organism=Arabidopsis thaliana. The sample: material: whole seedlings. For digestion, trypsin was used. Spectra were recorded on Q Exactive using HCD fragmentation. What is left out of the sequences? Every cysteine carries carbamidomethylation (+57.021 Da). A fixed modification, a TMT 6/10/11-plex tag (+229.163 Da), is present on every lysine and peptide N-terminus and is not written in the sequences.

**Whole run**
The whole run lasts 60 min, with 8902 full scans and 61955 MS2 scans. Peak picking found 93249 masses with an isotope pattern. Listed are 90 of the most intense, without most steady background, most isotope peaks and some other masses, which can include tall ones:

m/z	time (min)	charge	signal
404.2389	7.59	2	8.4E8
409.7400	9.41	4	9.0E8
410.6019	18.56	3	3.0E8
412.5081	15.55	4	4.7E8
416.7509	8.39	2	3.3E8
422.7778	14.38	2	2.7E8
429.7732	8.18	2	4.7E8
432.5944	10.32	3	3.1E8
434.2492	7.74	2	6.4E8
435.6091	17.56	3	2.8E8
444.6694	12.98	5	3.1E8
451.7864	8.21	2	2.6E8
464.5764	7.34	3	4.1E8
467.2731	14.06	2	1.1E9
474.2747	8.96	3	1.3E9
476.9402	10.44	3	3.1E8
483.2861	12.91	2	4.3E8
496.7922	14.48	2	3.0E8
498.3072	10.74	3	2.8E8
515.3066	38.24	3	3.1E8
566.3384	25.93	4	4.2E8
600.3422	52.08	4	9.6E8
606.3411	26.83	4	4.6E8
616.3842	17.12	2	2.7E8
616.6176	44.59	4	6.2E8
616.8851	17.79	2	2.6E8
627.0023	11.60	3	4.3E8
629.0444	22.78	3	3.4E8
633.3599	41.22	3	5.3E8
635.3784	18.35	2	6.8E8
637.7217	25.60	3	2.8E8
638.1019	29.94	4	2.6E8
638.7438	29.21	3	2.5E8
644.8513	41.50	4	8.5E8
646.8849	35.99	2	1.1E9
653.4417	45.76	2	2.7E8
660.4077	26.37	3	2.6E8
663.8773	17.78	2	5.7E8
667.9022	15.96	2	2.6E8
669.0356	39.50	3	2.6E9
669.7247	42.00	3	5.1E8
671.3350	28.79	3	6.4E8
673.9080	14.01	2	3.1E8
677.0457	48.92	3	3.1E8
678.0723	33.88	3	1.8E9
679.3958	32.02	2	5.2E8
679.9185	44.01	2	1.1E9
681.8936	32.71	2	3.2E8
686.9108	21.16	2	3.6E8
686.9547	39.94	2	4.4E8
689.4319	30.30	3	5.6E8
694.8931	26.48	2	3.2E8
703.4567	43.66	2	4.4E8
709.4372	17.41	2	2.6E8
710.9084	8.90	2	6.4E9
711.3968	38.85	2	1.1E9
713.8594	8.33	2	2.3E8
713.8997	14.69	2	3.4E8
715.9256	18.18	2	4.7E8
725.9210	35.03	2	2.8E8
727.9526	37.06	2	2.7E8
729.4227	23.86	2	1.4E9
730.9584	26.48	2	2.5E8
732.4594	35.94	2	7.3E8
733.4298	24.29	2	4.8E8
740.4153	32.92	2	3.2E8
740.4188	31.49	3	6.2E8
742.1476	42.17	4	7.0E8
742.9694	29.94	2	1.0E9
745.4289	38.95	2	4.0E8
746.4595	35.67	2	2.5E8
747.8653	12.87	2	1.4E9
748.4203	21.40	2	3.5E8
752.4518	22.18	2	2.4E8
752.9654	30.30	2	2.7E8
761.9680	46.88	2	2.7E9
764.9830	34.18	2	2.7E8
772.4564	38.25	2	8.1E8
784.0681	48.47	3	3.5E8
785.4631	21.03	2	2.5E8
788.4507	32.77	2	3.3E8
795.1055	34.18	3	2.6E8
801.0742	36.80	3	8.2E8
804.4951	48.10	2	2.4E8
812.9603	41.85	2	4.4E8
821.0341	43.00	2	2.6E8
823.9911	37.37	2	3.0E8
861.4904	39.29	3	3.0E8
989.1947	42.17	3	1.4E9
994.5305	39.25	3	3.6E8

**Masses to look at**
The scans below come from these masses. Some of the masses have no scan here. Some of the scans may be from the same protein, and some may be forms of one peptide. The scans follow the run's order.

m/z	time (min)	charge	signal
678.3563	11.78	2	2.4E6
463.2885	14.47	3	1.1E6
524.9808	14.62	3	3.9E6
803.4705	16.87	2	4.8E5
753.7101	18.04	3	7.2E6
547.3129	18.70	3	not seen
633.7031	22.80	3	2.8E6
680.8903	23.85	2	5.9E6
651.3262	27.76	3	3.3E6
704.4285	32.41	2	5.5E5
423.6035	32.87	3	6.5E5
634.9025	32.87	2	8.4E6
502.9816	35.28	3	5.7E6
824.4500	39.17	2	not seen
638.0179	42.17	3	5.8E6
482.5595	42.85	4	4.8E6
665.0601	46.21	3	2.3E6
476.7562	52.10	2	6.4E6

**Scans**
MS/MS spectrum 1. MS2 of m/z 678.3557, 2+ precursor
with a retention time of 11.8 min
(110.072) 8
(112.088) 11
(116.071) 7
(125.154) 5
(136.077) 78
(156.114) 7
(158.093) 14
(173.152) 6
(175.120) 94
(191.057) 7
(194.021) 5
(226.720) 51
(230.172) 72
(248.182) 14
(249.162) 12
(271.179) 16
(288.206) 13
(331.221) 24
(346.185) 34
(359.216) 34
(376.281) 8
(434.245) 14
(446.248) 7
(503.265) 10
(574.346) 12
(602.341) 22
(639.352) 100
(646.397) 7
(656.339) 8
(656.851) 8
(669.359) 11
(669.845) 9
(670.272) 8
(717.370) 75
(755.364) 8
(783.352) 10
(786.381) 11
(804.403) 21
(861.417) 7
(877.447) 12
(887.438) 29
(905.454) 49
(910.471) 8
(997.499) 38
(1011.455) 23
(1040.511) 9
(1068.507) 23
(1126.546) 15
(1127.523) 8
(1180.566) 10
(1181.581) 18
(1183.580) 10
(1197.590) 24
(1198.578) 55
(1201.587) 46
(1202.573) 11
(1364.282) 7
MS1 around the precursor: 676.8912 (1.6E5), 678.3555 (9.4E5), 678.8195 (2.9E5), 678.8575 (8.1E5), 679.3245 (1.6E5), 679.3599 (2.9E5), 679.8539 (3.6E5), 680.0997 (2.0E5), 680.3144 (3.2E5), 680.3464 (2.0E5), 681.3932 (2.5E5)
Ions assigned:
- y1, 175.120
- y2, 288.206
- y5, 639.352
- y8, 910.471
- y9, 997.499
- b1, 359.216
- b2, 446.248
- b3, 503.265
- b4, 602.341
- b5, 717.370
- b6, 804.403
- b7, 905.454
- b8, 1068.507
- b9, 1181.581
- y1-NH3, 158.093
- y2-NH3, 271.179
- y3-NH3, 434.245
- b6-H2O, 786.381
- b7-H2O, 887.438
- a1, 331.221
- a4, 574.346
- a7, 877.447
- a8, 1040.511
- precursor-H2O^2, 669.359
- precursor-NH3^2, 669.845
- imm R-NH3, 112.088
- imm Y, 136.077
- cleaved tag, 230.172
Suggested sequence: ESGVDSTYLR (prob. 90%)
Protein: Acetolactate synthase small subunit 2, chloroplastic (AHASS2, Q9FFF4)

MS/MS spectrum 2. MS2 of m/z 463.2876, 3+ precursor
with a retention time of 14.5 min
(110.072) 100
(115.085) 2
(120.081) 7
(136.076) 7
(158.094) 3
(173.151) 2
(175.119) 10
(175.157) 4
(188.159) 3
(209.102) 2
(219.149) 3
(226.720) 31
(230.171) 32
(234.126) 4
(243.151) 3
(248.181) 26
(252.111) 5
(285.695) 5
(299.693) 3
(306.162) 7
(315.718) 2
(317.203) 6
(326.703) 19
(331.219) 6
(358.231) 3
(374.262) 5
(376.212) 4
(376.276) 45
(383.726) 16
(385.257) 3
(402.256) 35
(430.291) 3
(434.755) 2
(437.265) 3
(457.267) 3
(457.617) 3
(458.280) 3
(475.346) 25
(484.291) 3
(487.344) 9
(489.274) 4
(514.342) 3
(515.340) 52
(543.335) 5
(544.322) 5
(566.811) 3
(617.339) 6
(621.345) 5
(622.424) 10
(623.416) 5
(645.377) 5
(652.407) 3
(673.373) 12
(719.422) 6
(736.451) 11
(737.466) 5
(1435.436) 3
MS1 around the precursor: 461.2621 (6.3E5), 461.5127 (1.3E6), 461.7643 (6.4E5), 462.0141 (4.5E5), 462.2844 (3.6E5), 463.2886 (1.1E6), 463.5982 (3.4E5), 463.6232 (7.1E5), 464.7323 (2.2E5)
Ions assigned:
- y1, 376.276
- y2, 475.346
- y3, 622.424
- y4, 736.451
- y5^2, 437.265
- b1, 331.219
- b2, 402.256
- b3, 515.340
- b4, 652.407
- b4^2, 326.703
- b5^2, 383.726
- b6^2, 457.267
- y4-NH3, 719.422
- a2, 374.262
- a3, 487.344
- precursor-NH3^3, 457.617
- int. HN, 252.111
- imm H, 110.072
- imm F, 120.081
- cleaved tag, 230.171
- y4 M+1, 737.466
Suggested sequence: TAIHNFVK (prob. 90%)
Protein: TRUD domain-containing protein (AN1_LOCUS11774, A0A654F5B2)

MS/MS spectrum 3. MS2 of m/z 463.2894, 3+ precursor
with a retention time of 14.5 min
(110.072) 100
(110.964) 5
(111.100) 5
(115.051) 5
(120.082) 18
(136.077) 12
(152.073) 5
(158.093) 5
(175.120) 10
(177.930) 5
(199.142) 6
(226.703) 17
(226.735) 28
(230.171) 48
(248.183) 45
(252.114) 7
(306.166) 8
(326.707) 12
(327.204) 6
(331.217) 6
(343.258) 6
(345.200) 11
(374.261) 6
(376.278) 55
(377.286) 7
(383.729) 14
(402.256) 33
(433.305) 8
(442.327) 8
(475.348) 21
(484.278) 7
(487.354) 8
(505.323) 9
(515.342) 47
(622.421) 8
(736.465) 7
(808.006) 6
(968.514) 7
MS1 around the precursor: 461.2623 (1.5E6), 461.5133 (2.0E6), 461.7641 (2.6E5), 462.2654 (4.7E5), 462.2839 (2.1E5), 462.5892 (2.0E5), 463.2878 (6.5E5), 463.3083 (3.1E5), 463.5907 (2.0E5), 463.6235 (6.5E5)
Same precursor as scan 2 and at about the same time. Recurring here: that scan's b2, b3, b4^2, b5^2, y1, y2, y3 and y4.
Ions assigned:
- y1, 376.278
- y2, 475.348
- y3, 622.421
- y4, 736.465
- b1, 331.217
- b2, 402.256
- b3, 515.342
- b4^2, 326.707
- b5^2, 383.729
- a2, 374.261
- a3, 487.354
- int. HN, 252.114
- imm H, 110.072
- imm F, 120.082
- cleaved tag, 230.171
- b4^2 M+1, 327.204
- y1 M+1, 377.286
Suggested sequence: TAIHNFVK (prob. 99%)
Protein: TRUD domain-containing protein (AN1_LOCUS11774, A0A654F5B2)

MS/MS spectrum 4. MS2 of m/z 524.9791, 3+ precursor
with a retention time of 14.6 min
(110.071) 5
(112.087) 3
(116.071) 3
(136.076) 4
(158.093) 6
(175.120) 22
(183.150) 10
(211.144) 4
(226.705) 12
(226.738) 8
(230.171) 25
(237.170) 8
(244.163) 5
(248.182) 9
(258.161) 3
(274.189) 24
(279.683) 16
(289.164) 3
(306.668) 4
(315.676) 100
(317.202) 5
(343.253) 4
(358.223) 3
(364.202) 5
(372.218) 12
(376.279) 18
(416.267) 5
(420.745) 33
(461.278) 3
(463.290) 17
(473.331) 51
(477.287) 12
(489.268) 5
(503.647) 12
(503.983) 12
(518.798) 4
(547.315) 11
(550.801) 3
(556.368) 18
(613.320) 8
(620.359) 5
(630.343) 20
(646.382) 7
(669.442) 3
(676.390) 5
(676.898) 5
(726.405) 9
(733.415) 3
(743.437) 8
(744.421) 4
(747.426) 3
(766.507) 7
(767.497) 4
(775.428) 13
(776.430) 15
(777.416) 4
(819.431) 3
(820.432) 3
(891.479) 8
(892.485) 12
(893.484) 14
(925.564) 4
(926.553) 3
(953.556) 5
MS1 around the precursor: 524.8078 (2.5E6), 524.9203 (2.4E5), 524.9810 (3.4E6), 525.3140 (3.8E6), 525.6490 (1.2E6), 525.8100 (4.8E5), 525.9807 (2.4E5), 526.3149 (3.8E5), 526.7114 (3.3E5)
Ions assigned:
- y1, 376.279
- y2, 473.331
- y2^2, 237.170
- y3, 620.359
- b2^2, 258.161
- b3, 630.343
- b3^2, 315.676
- b4, 743.437
- b4^2, 372.218
- b5^2, 420.745
- b6, 953.556
- b6^2, 477.287
- b7^2, 550.801
- y3-CH4SO, 556.368
- y5-CH4SO, 766.507
- y6-NH3, 926.553
- b3-NH3, 613.320
- b3-H2O^2, 306.668
- b4-NH3, 726.405
- a6, 925.564
- precursor-CH4SO^3, 503.647
- int. IP-CO, 183.150
- int. IP, 211.144
- imm R-NH3, 112.087
- cleaved tag, 230.171
- precursor-CH4SO^3 M+1, 503.983
Suggested sequence: REDIPIM[Oxidation]PK (prob. 90%)
Protein: Glutamate--cysteine ligase, chloroplastic (GSH1, P46309)

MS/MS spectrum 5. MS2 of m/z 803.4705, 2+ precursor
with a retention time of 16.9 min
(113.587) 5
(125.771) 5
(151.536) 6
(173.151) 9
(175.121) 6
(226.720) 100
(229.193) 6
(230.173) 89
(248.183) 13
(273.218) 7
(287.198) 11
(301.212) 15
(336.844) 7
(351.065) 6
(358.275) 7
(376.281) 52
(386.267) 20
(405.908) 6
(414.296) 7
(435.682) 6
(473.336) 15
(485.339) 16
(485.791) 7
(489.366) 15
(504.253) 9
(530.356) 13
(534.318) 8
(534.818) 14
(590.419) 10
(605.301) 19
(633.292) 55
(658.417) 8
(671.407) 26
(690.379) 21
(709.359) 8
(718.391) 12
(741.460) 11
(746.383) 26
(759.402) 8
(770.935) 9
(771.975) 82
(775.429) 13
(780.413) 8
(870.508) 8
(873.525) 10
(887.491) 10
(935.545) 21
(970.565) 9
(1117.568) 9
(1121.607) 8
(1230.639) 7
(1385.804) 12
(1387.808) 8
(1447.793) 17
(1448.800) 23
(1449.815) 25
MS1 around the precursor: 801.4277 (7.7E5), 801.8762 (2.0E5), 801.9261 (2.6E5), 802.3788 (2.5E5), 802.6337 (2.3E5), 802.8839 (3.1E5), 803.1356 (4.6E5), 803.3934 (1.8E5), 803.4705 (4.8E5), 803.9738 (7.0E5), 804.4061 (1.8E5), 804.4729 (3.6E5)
Ions assigned:
- y1, 376.281
- y2, 489.366
- y3, 590.419
- y6, 935.545
- y8, 1121.607
- b1, 287.198
- b2, 386.267
- b3, 485.339
- b5, 671.407
- b7, 887.491
- b9, 1117.568
- b10, 1230.639
- a2, 358.275
- cleaved tag, 230.173
Suggested sequence: GVVADSEETIK (prob. 99%)
Protein: TRUD domain-containing protein (AN1_LOCUS11774, A0A654F5B2)

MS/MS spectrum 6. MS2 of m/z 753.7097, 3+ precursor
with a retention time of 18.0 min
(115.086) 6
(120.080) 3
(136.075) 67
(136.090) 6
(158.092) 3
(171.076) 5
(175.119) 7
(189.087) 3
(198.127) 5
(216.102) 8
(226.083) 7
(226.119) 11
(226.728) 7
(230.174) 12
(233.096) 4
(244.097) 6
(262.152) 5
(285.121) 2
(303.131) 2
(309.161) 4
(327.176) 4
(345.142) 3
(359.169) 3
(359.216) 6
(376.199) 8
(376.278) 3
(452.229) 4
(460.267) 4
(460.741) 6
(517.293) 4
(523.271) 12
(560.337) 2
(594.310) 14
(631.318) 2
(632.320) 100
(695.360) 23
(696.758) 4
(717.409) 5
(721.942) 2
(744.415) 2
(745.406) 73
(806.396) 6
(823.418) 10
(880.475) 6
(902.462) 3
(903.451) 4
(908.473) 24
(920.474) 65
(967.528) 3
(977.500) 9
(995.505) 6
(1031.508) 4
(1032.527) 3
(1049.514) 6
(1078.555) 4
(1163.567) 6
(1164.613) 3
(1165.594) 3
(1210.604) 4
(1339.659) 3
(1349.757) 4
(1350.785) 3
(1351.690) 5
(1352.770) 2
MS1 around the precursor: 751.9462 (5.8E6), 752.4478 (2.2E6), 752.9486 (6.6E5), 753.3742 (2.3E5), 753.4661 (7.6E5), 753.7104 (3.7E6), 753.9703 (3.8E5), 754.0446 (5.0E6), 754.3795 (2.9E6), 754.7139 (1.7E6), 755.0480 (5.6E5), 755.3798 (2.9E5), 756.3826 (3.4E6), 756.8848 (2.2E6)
Ions assigned:
- y1, 175.119
- y2, 262.152
- y3, 376.199
- y4, 523.271
- y5, 594.310
- y6, 695.360
- y7, 823.418
- y8, 920.474
- y8^2, 460.741
- y9, 1049.514
- y10, 1163.567
- b1, 359.216
- b2, 460.267
- b3, 517.293
- b4, 632.320
- b5, 745.406
- b6, 908.473
- b7, 995.505
- b9, 1210.604
- b10, 1339.659
- y1-NH3, 158.092
- y3-NH3, 359.169
- y7-NH3, 806.396
- y8-H2O, 902.462
- y8-NH3, 903.451
- y8-NH3^2, 452.229
- y9-H2O, 1031.508
- b7-H2O, 977.500
- b8-H2O, 1078.555
- a5, 717.409
- a6, 880.475
- int. ST-H2O, 171.076
- int. ST, 189.087
- int. PQ-CO, 198.127
- int. TN, 216.102
- int. NE-H2O, 226.083
- int. PQ, 226.119
- int. NE, 244.097
- int. STN-H2O, 285.121
- int. STN, 303.131
- int. PQT-H2O, 309.161
- int. PQT, 327.176
- int. TNE, 345.142
- imm F, 120.080
- imm Y, 136.075
- cleaved tag, 230.174
- y9-H2O M+1, 1032.527
Suggested sequence: ETGDIYSTNEPQTAFNSR (prob. 99%)
Protein: 26S proteasome non-ATPase regulatory subunit 3 homolog A (RPN3A, Q9LNU4) (or a close relative)

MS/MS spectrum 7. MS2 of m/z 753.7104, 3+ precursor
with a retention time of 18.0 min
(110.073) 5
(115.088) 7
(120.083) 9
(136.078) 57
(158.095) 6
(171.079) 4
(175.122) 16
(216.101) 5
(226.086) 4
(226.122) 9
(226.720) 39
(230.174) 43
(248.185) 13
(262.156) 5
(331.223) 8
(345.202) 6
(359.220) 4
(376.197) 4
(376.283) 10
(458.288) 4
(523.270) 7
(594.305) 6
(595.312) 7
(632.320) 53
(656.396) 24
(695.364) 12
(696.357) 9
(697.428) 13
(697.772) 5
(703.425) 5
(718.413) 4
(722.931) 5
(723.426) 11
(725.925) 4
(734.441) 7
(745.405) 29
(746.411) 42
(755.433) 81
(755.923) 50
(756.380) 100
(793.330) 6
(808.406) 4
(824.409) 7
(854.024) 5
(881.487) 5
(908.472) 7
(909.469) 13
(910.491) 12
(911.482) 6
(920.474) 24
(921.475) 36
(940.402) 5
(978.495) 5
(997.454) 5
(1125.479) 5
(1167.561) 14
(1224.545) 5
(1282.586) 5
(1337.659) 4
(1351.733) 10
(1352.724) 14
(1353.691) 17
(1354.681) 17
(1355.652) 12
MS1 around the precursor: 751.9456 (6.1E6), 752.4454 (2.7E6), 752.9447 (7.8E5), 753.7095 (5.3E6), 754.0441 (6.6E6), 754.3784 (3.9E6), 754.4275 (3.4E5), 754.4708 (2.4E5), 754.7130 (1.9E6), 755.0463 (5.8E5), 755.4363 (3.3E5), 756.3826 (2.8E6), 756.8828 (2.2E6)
Same precursor as scan 6 and at about the same time. Recurring here: scan 6's b6, y1, y2, y3, y4, y5, y6 and y8.
Ions assigned:
- y1, 175.122
- y2, 262.156
- y3, 376.197
- y4, 523.270
- y5, 594.305
- y6, 695.364
- y8, 920.474
- b1, 359.220
- b4, 632.320
- b5, 745.405
- b6, 908.472
- y1-NH3, 158.095
- a1, 331.223
- imm F, 120.083
- imm Y, 136.078
- cleaved tag, 230.174
- y6 M+1, 696.357
Suggested sequence: ETGDIYSTNEPQTAFNSR (prob. 99%)
Protein: 26S proteasome non-ATPase regulatory subunit 3 homolog A (RPN3A, Q9LNU4) (or a close relative)

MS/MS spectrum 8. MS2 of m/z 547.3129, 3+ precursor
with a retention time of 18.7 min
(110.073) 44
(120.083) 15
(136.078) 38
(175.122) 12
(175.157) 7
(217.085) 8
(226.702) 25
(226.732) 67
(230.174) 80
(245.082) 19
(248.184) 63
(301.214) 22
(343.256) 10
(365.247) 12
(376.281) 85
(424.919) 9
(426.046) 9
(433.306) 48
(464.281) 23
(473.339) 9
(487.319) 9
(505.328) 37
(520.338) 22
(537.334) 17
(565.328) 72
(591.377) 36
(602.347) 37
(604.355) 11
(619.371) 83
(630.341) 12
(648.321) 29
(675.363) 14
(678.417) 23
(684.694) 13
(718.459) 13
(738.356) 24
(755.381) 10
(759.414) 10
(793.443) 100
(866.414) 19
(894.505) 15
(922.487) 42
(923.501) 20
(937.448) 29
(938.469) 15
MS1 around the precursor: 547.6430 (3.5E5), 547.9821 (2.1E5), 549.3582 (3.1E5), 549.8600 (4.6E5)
Ions assigned:
- y1, 376.281
- y2, 505.328
- y3, 619.371
- b1, 301.214
- b2, 464.281
- b3, 565.328
- b4, 678.417
- b5, 793.443
- b6, 922.487
- y2-H2O, 487.319
- y3-NH3, 602.347
- a3, 537.334
- a6, 894.505
- int. DE-CO, 217.085
- int. DE, 245.082
- imm Y, 136.078
- cleaved tag, 230.174
- b6 M+1, 923.501
Suggested sequence: AYTIDEVNEK (prob. 99%)
Protein: Mitochondrial import inner membrane translocase subunit TIM50 (TIM50, Q8VYE2)

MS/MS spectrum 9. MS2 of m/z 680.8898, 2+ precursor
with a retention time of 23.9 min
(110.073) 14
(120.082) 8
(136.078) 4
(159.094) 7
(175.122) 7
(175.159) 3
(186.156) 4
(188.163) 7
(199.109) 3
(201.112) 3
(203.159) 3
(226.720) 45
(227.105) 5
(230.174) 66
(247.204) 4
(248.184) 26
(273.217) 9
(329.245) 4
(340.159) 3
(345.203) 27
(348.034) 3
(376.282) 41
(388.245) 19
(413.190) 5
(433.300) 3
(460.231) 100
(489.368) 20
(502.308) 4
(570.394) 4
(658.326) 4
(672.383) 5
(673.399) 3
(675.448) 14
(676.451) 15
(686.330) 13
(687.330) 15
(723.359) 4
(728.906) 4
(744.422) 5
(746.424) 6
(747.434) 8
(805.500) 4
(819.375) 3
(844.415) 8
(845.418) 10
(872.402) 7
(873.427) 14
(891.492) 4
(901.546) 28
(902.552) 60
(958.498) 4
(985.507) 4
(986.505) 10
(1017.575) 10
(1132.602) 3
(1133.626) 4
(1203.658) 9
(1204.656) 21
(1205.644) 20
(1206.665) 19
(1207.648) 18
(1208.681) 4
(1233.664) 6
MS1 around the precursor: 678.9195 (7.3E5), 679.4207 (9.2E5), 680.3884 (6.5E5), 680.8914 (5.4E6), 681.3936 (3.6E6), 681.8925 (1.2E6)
Ions assigned:
- y1, 376.282
- y2, 489.368
- y3, 675.448
- y5, 901.546
- b1, 345.203
- b2, 460.231
- b4, 686.330
- b6, 985.507
- a4, 658.326
- precursor-NH3^2, 672.383
- int. PEW, 413.190
- imm W, 159.094
- cleaved tag, 230.174
Suggested sequence: DDPEWLK (prob. 99%)
Protein: Lysosomal Pro-X carboxypeptidase (At2g24280, A0A654EVN4)

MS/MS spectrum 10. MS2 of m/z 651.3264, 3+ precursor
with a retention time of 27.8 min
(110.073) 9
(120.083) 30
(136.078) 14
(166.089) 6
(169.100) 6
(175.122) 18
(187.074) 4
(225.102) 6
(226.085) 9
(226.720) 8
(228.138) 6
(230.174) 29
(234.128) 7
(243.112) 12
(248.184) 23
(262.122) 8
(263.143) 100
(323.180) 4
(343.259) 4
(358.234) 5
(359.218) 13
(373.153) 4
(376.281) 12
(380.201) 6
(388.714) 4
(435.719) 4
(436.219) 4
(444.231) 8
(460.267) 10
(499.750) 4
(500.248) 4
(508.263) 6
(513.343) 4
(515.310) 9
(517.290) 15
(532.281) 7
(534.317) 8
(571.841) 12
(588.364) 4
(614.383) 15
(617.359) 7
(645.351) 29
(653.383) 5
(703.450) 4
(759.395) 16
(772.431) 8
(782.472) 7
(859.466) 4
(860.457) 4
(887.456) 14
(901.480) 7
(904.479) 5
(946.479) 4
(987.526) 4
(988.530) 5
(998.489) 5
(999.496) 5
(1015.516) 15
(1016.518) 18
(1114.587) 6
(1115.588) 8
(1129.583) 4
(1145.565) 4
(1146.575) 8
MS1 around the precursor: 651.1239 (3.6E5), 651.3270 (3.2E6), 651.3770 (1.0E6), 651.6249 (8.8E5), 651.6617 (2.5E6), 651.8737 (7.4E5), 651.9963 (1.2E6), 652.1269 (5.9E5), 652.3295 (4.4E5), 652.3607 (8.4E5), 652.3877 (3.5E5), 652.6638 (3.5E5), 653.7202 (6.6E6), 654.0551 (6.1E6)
Ions assigned:
- y1, 166.089
- y2, 263.143
- b1, 359.218
- b2, 460.267
- b3, 517.290
- b4, 645.351
- b5, 759.395
- b6, 887.456
- b7, 1015.516
- b8, 1114.587
- b7-NH3, 998.489
- a4, 617.359
- a6, 859.466
- a7, 987.526
- imm F, 120.083
- cleaved tag, 230.174
- b7-NH3 M+1, 999.496
- b7 M+1, 1016.518
Suggested sequence: ETGQNQQVQNFGEPF (prob. 99%)
Protein: Ubiquitin C-terminal hydrolase 12 (UBP12, Q9FPT1)

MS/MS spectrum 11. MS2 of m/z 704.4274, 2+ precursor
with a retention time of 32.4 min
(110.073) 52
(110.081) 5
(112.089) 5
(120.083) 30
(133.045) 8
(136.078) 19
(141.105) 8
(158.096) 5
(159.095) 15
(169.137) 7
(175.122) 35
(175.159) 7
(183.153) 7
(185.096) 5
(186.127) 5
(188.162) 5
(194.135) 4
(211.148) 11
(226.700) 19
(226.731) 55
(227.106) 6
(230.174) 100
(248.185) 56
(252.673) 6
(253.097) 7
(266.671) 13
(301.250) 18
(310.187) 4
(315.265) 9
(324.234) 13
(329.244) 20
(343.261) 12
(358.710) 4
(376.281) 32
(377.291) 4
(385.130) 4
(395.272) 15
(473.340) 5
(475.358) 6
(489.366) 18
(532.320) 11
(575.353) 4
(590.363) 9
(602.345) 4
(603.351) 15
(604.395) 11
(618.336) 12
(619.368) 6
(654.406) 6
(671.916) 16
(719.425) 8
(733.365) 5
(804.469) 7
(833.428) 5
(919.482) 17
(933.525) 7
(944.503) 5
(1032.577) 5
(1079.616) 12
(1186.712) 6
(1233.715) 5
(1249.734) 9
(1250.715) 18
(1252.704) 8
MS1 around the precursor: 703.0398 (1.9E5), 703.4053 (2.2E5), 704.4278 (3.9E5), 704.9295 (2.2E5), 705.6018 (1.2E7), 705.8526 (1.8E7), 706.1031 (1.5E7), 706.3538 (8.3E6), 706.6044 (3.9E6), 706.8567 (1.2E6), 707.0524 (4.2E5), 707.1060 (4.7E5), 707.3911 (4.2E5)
Ions assigned:
- y1, 376.281
- y2, 489.366
- y3, 604.395
- y4, 719.425
- y7, 1079.616
- b1, 329.244
- b3, 590.363
- b5, 804.469
- b6, 919.482
- b7, 1032.577
- a1, 301.250
- imm F, 120.083
- cleaved tag, 230.174
- y1 M+1, 377.291
Suggested sequence: VFNVDDLK (prob. 90%)
Protein: Glutamyl-tRNA reductase 2, chloroplastic (HEMA2, P49294)

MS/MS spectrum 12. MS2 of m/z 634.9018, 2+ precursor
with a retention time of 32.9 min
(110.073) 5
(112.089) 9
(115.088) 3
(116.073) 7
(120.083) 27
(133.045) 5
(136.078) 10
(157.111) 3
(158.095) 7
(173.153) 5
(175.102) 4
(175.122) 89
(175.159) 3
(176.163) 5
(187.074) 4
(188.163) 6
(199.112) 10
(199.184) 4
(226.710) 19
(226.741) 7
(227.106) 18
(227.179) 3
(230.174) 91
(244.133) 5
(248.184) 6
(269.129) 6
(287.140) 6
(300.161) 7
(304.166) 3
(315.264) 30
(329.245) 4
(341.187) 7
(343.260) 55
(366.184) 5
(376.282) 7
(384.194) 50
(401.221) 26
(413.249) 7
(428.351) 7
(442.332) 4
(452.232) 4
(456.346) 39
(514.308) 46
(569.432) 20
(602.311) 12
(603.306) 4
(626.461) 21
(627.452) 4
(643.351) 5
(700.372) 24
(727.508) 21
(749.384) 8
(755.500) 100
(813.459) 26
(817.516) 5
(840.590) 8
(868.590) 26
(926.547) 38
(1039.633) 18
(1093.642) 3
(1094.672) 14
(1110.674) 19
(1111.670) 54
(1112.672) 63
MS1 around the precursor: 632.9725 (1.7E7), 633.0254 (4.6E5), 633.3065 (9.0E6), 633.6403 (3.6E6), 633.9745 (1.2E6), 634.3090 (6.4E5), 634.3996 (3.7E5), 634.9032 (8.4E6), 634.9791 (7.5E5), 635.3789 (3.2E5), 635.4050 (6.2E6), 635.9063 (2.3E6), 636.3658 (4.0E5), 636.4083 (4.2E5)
Ions assigned:
- y1, 175.122
- y2, 304.166
- y3, 401.221
- y4, 514.308
- y5, 643.351
- y6, 700.372
- y7, 813.459
- y8, 926.547
- b1, 343.260
- b2, 456.346
- b3, 569.432
- b4, 626.461
- b5, 755.500
- b6, 868.590
- y1-H2O, 157.111
- y1-NH3, 158.095
- y2-NH3, 287.140
- y3-NH3, 384.194
- a1, 315.264
- a2, 428.351
- a5, 727.508
- a6, 840.590
- int. GE, 187.074
- int. PE-CO, 199.112
- int. LL-CO, 199.184
- int. PE, 227.106
- int. LL, 227.179
- int. LGE, 300.161
- int. LLGE, 413.249
- imm R-NH3, 112.089
- cleaved tag, 230.174
Suggested sequence: LLLGEIPER (prob. 99%)
Protein: 26S proteasome non-ATPase regulatory subunit 3 homolog A (RPN3A, Q9LNU4) (or a close relative)

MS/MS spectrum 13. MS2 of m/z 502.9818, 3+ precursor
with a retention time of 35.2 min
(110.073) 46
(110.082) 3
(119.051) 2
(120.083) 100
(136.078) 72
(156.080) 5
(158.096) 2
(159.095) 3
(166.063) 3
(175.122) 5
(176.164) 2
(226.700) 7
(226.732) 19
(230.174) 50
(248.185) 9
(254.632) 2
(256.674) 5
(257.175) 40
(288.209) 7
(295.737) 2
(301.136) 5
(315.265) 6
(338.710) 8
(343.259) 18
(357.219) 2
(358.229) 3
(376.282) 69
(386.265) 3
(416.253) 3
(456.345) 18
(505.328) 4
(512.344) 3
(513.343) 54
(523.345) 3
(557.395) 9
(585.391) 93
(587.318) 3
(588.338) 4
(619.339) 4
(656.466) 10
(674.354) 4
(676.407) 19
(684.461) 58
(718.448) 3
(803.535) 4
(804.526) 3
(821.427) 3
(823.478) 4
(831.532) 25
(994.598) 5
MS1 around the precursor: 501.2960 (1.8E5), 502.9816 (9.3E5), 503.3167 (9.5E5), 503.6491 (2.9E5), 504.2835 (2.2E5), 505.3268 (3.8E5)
Ions assigned:
- y1, 376.282
- y2, 513.343
- y2^2, 257.175
- y3, 676.407
- y3^2, 338.710
- y4, 823.478
- b1, 343.259
- b2, 456.345
- b3, 585.391
- b4, 684.461
- b5, 831.532
- b6, 994.598
- a1, 315.265
- a3, 557.395
- a4, 656.466
- a5, 803.535
- int. YH, 301.136
- imm H, 110.073
- imm F, 120.083
- imm Y, 136.078
- cleaved tag, 230.174
- a5 M+1, 804.526
Suggested sequence: LLEVFYHK (prob. 99%)
Protein: Ubiquitin C-terminal hydrolase 12 (UBP12, Q9FPT1)

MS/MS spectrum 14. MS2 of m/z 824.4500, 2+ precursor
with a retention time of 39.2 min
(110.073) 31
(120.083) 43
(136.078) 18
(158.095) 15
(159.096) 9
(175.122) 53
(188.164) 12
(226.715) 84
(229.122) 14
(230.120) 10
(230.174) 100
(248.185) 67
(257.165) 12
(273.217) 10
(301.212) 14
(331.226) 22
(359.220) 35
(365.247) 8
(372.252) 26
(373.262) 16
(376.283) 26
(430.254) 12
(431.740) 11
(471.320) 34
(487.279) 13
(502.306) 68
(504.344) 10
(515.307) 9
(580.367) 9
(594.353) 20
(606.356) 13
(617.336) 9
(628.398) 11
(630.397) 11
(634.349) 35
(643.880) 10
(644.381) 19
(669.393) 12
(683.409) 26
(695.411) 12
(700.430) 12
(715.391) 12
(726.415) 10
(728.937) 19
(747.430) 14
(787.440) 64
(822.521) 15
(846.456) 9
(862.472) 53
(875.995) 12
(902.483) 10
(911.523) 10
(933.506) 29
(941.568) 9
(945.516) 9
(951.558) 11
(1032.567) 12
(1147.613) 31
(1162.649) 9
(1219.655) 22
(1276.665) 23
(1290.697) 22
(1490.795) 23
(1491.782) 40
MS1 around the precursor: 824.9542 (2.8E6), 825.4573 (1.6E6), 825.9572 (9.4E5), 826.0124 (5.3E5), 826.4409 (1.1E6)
Ions assigned:
- y1, 175.122
- y3, 373.262
- y4, 502.306
- y5, 617.336
- y7, 787.440
- b1, 359.220
- b2, 430.254
- b3, 487.279
- b4, 634.349
- b5, 747.430
- y1-NH3, 158.095
- y2-NH3, 257.165
- a1, 331.226
- a4, 606.356
- imm F, 120.083
- cleaved tag, 230.174
Suggested sequence: EAGFLNAVDEVVR (prob. 90%)
Protein: Glutamate--cysteine ligase, chloroplastic (GSH1, P46309)

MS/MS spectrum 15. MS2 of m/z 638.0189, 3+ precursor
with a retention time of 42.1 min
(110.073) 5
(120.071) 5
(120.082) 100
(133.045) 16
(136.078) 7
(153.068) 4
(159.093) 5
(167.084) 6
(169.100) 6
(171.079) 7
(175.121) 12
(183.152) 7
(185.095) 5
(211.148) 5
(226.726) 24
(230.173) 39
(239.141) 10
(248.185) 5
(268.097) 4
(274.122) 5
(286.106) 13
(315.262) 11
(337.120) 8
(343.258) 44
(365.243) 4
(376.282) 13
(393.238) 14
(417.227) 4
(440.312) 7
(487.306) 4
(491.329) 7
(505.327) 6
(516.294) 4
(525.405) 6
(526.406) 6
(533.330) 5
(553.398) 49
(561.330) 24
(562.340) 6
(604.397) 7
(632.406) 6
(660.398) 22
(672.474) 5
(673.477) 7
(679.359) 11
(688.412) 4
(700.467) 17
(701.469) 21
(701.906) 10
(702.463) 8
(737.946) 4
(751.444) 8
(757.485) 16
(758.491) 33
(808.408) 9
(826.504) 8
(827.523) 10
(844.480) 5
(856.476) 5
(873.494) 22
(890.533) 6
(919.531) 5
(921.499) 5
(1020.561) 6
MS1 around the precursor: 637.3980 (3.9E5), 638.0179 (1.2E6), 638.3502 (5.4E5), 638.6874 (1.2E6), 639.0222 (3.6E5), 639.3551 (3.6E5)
Ions assigned:
- y1, 175.121
- y3, 417.227
- y4, 516.294
- y5, 679.359
- y6, 808.408
- y7, 921.499
- b1, 393.238
- b3, 561.330
- b4, 660.398
- b6, 844.480
- a1, 365.243
- a3, 533.330
- a4, 632.406
- imm F, 120.082
- imm Y, 136.078
- cleaved tag, 230.173
- b3 M+1, 562.340
Suggested sequence: YPAVPSFLEYVQNR (prob. 99%)
Protein: Ubiquitin C-terminal hydrolase 12 (UBP12, Q9FPT1)

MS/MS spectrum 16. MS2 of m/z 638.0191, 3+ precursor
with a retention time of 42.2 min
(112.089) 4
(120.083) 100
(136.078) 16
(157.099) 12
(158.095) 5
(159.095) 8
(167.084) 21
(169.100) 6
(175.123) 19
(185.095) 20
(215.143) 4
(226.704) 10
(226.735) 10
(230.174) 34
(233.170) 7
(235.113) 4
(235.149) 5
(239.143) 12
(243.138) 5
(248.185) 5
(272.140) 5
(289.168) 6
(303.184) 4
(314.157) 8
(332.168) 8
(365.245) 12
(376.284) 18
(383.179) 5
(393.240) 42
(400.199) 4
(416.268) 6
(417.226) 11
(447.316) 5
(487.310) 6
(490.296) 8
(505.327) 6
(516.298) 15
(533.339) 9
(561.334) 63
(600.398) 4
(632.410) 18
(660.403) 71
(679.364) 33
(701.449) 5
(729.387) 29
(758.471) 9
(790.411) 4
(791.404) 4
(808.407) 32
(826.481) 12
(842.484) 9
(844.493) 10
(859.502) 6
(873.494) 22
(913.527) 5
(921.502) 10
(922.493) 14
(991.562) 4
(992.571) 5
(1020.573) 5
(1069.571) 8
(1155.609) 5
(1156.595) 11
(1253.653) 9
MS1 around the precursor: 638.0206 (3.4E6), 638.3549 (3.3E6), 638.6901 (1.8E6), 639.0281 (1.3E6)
Same precursor as scan 15 and at about the same time. The peaks in common include that scan's b4, b6, y1, y3, y4, y5, y6 and y7.
Ions assigned:
- y1, 175.123
- y2, 289.168
- y3, 417.226
- y4, 516.298
- y5, 679.364
- y6, 808.407
- y7, 921.502
- y9, 1155.609
- b1, 393.240
- b2, 490.296
- b3, 561.334
- b4, 660.403
- b6, 844.493
- b7, 991.562
- y1-NH3, 158.095
- y2-NH3, 272.140
- y3-NH3, 400.199
- b6-H2O, 826.481
- a1, 365.245
- a3, 533.339
- a4, 632.410
- int. PS-CO, 157.099
- int. PS-H2O, 167.084
- int. PA, 169.100
- int. PS, 185.095
- int. LE-CO, 215.143
- int. SF, 235.113
- int. LE, 243.138
- int. PSF-H2O, 314.157
- int. PSF, 332.168
- imm R-NH3, 112.089
- imm F, 120.083
- imm Y, 136.078
- cleaved tag, 230.174
- b7 M+1, 992.571
Suggested sequence: YPAVPSFLEYVQNR (prob. 99%)
Protein: Ubiquitin C-terminal hydrolase 12 (UBP12, Q9FPT1)

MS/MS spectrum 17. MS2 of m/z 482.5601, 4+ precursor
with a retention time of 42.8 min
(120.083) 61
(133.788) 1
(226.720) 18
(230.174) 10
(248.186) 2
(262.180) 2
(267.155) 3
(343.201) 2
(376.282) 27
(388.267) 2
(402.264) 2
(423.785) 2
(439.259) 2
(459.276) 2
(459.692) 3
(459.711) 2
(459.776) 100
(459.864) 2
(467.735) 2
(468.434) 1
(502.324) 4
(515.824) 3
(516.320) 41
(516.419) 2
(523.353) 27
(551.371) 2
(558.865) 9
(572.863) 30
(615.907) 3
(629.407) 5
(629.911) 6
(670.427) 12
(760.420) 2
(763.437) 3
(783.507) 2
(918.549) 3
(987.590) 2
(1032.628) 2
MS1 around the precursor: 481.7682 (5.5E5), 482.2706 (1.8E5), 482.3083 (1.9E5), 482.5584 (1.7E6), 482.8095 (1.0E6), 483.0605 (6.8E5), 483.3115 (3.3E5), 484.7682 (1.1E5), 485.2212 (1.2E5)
Ions assigned:
- y1, 376.282
- y2, 523.353
- y2^2, 262.180
- y3, 670.427
- y4, 783.507
- b3^2, 402.264
- b4, 918.549
- b4^2, 459.776
- b5^2, 516.320
- b6^2, 572.863
- b7^2, 629.407
- imm F, 120.083
- cleaved tag, 230.174
- b7^2 M+1, 629.911
Suggested sequence: SKEDILLFFK (prob. 99%)
Protein: Ubiquitin C-terminal hydrolase 12 (UBP12, Q9FPT1)

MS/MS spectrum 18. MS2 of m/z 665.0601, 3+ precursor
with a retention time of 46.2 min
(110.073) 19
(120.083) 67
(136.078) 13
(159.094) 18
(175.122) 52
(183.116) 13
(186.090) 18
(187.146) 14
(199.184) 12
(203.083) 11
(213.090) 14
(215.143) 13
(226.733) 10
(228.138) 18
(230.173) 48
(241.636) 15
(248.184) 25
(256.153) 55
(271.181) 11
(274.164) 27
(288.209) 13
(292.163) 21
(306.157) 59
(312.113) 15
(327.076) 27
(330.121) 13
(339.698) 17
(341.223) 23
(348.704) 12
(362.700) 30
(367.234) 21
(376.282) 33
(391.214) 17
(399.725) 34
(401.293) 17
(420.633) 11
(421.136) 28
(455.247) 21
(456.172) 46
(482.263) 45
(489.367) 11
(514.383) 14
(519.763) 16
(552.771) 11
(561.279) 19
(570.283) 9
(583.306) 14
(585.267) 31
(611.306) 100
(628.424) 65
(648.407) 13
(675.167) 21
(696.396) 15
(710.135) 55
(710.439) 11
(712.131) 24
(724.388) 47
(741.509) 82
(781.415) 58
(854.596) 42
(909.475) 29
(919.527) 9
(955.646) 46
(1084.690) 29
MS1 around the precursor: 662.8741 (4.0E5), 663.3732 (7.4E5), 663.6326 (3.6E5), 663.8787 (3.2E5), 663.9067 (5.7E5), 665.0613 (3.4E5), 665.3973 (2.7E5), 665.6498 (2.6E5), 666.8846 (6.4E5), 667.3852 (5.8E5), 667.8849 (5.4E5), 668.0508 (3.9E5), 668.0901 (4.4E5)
Ions assigned:
- y1, 175.122
- y2, 288.209
- y3, 401.293
- y4, 514.383
- y5, 628.424
- y6, 741.509
- y7, 854.596
- y8, 955.646
- y9, 1084.690
- b1, 367.234
- b2, 482.263
- b2^2, 241.636
- b3, 611.306
- b3^2, 306.157
- b4, 724.388
- b4^2, 362.700
- b5, 781.415
- b5^2, 391.214
- b6, 909.475
- b7^2, 519.763
- b8^2, 570.283
- y2-NH3, 271.181
- b8-H2O^2, 561.279
- a4, 696.396
- int. GQ, 186.090
- int. TL-CO, 187.146
- int. TL, 215.143
- int. LN, 228.138
- int. LLN, 341.223
- imm H, 110.073
- cleaved tag, 230.173
Suggested sequence: HDELGQETLLNLLLR (prob. 99%)
Protein: 26S proteasome non-ATPase regulatory subunit 3 homolog A (RPN3A, Q9LNU4) (or a close relative)

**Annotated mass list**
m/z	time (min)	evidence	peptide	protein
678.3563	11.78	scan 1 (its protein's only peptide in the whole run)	ESGVDSTYLR	AHASS2 (rests on one peptide)
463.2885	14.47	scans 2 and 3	TAIHNFVK	TRUD domain-containing protein (A0A654F5B2)
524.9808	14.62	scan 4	REDIPIM[Oxidation]PK	GSH1
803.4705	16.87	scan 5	GVVADSEETIK	TRUD domain-containing protein (A0A654F5B2)
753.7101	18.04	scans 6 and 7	ETGDIYSTNEPQTAFNSR	RPN3A (or a close relative)
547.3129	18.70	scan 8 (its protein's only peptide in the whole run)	AYTIDEVNEK	TIM50 (rests on one peptide)
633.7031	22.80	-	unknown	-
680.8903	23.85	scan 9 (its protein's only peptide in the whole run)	DDPEWLK	Lysosomal Pro-X carboxypeptidase (A0A654EVN4) (rests on one peptide)
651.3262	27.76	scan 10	ETGQNQQVQNFGEPF	UBP12
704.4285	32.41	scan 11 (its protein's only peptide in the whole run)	VFNVDDLK	HEMA2 (rests on one peptide)
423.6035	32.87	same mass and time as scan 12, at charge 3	LLLGEIPER	RPN3A (or a close relative)
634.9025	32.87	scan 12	LLLGEIPER	RPN3A (or a close relative)
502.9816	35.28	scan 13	LLEVFYHK	UBP12
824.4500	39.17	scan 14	EAGFLNAVDEVVR	GSH1
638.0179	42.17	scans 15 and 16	YPAVPSFLEYVQNR	UBP12
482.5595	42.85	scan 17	SKEDILLFFK	UBP12
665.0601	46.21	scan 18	HDELGQETLLNLLLR	RPN3A (or a close relative)
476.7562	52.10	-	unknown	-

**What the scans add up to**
- Scans 2, 3 and 5: 2 peptides of TRUD domain-containing protein (AN1_LOCUS11774, A0A654F5B2). These scans cover residues 158-165 and 322-332 of its 731 residues.
- Scans 4 and 14: 2 peptides of Glutamate--cysteine ligase, chloroplastic (GSH1, P46309). These scans cover residues 218-226 and 480-492 of its 522 residues.
- Scans 6, 7, 12 and 18: 3 peptides of 26S proteasome non-ATPase regulatory subunit 3 homolog A (RPN3A, Q9LNU4). These scans cover residues 196-210, 290-298 and 418-435 of its 488 residues. Each could also come from a close relative.
- Scans 10, 13, 15, 16 and 17: 4 peptides of Ubiquitin C-terminal hydrolase 12 (UBP12, Q9FPT1). These scans cover residues 688-697, 788-801, 950-957 and 1005-1019 of its 1116 residues.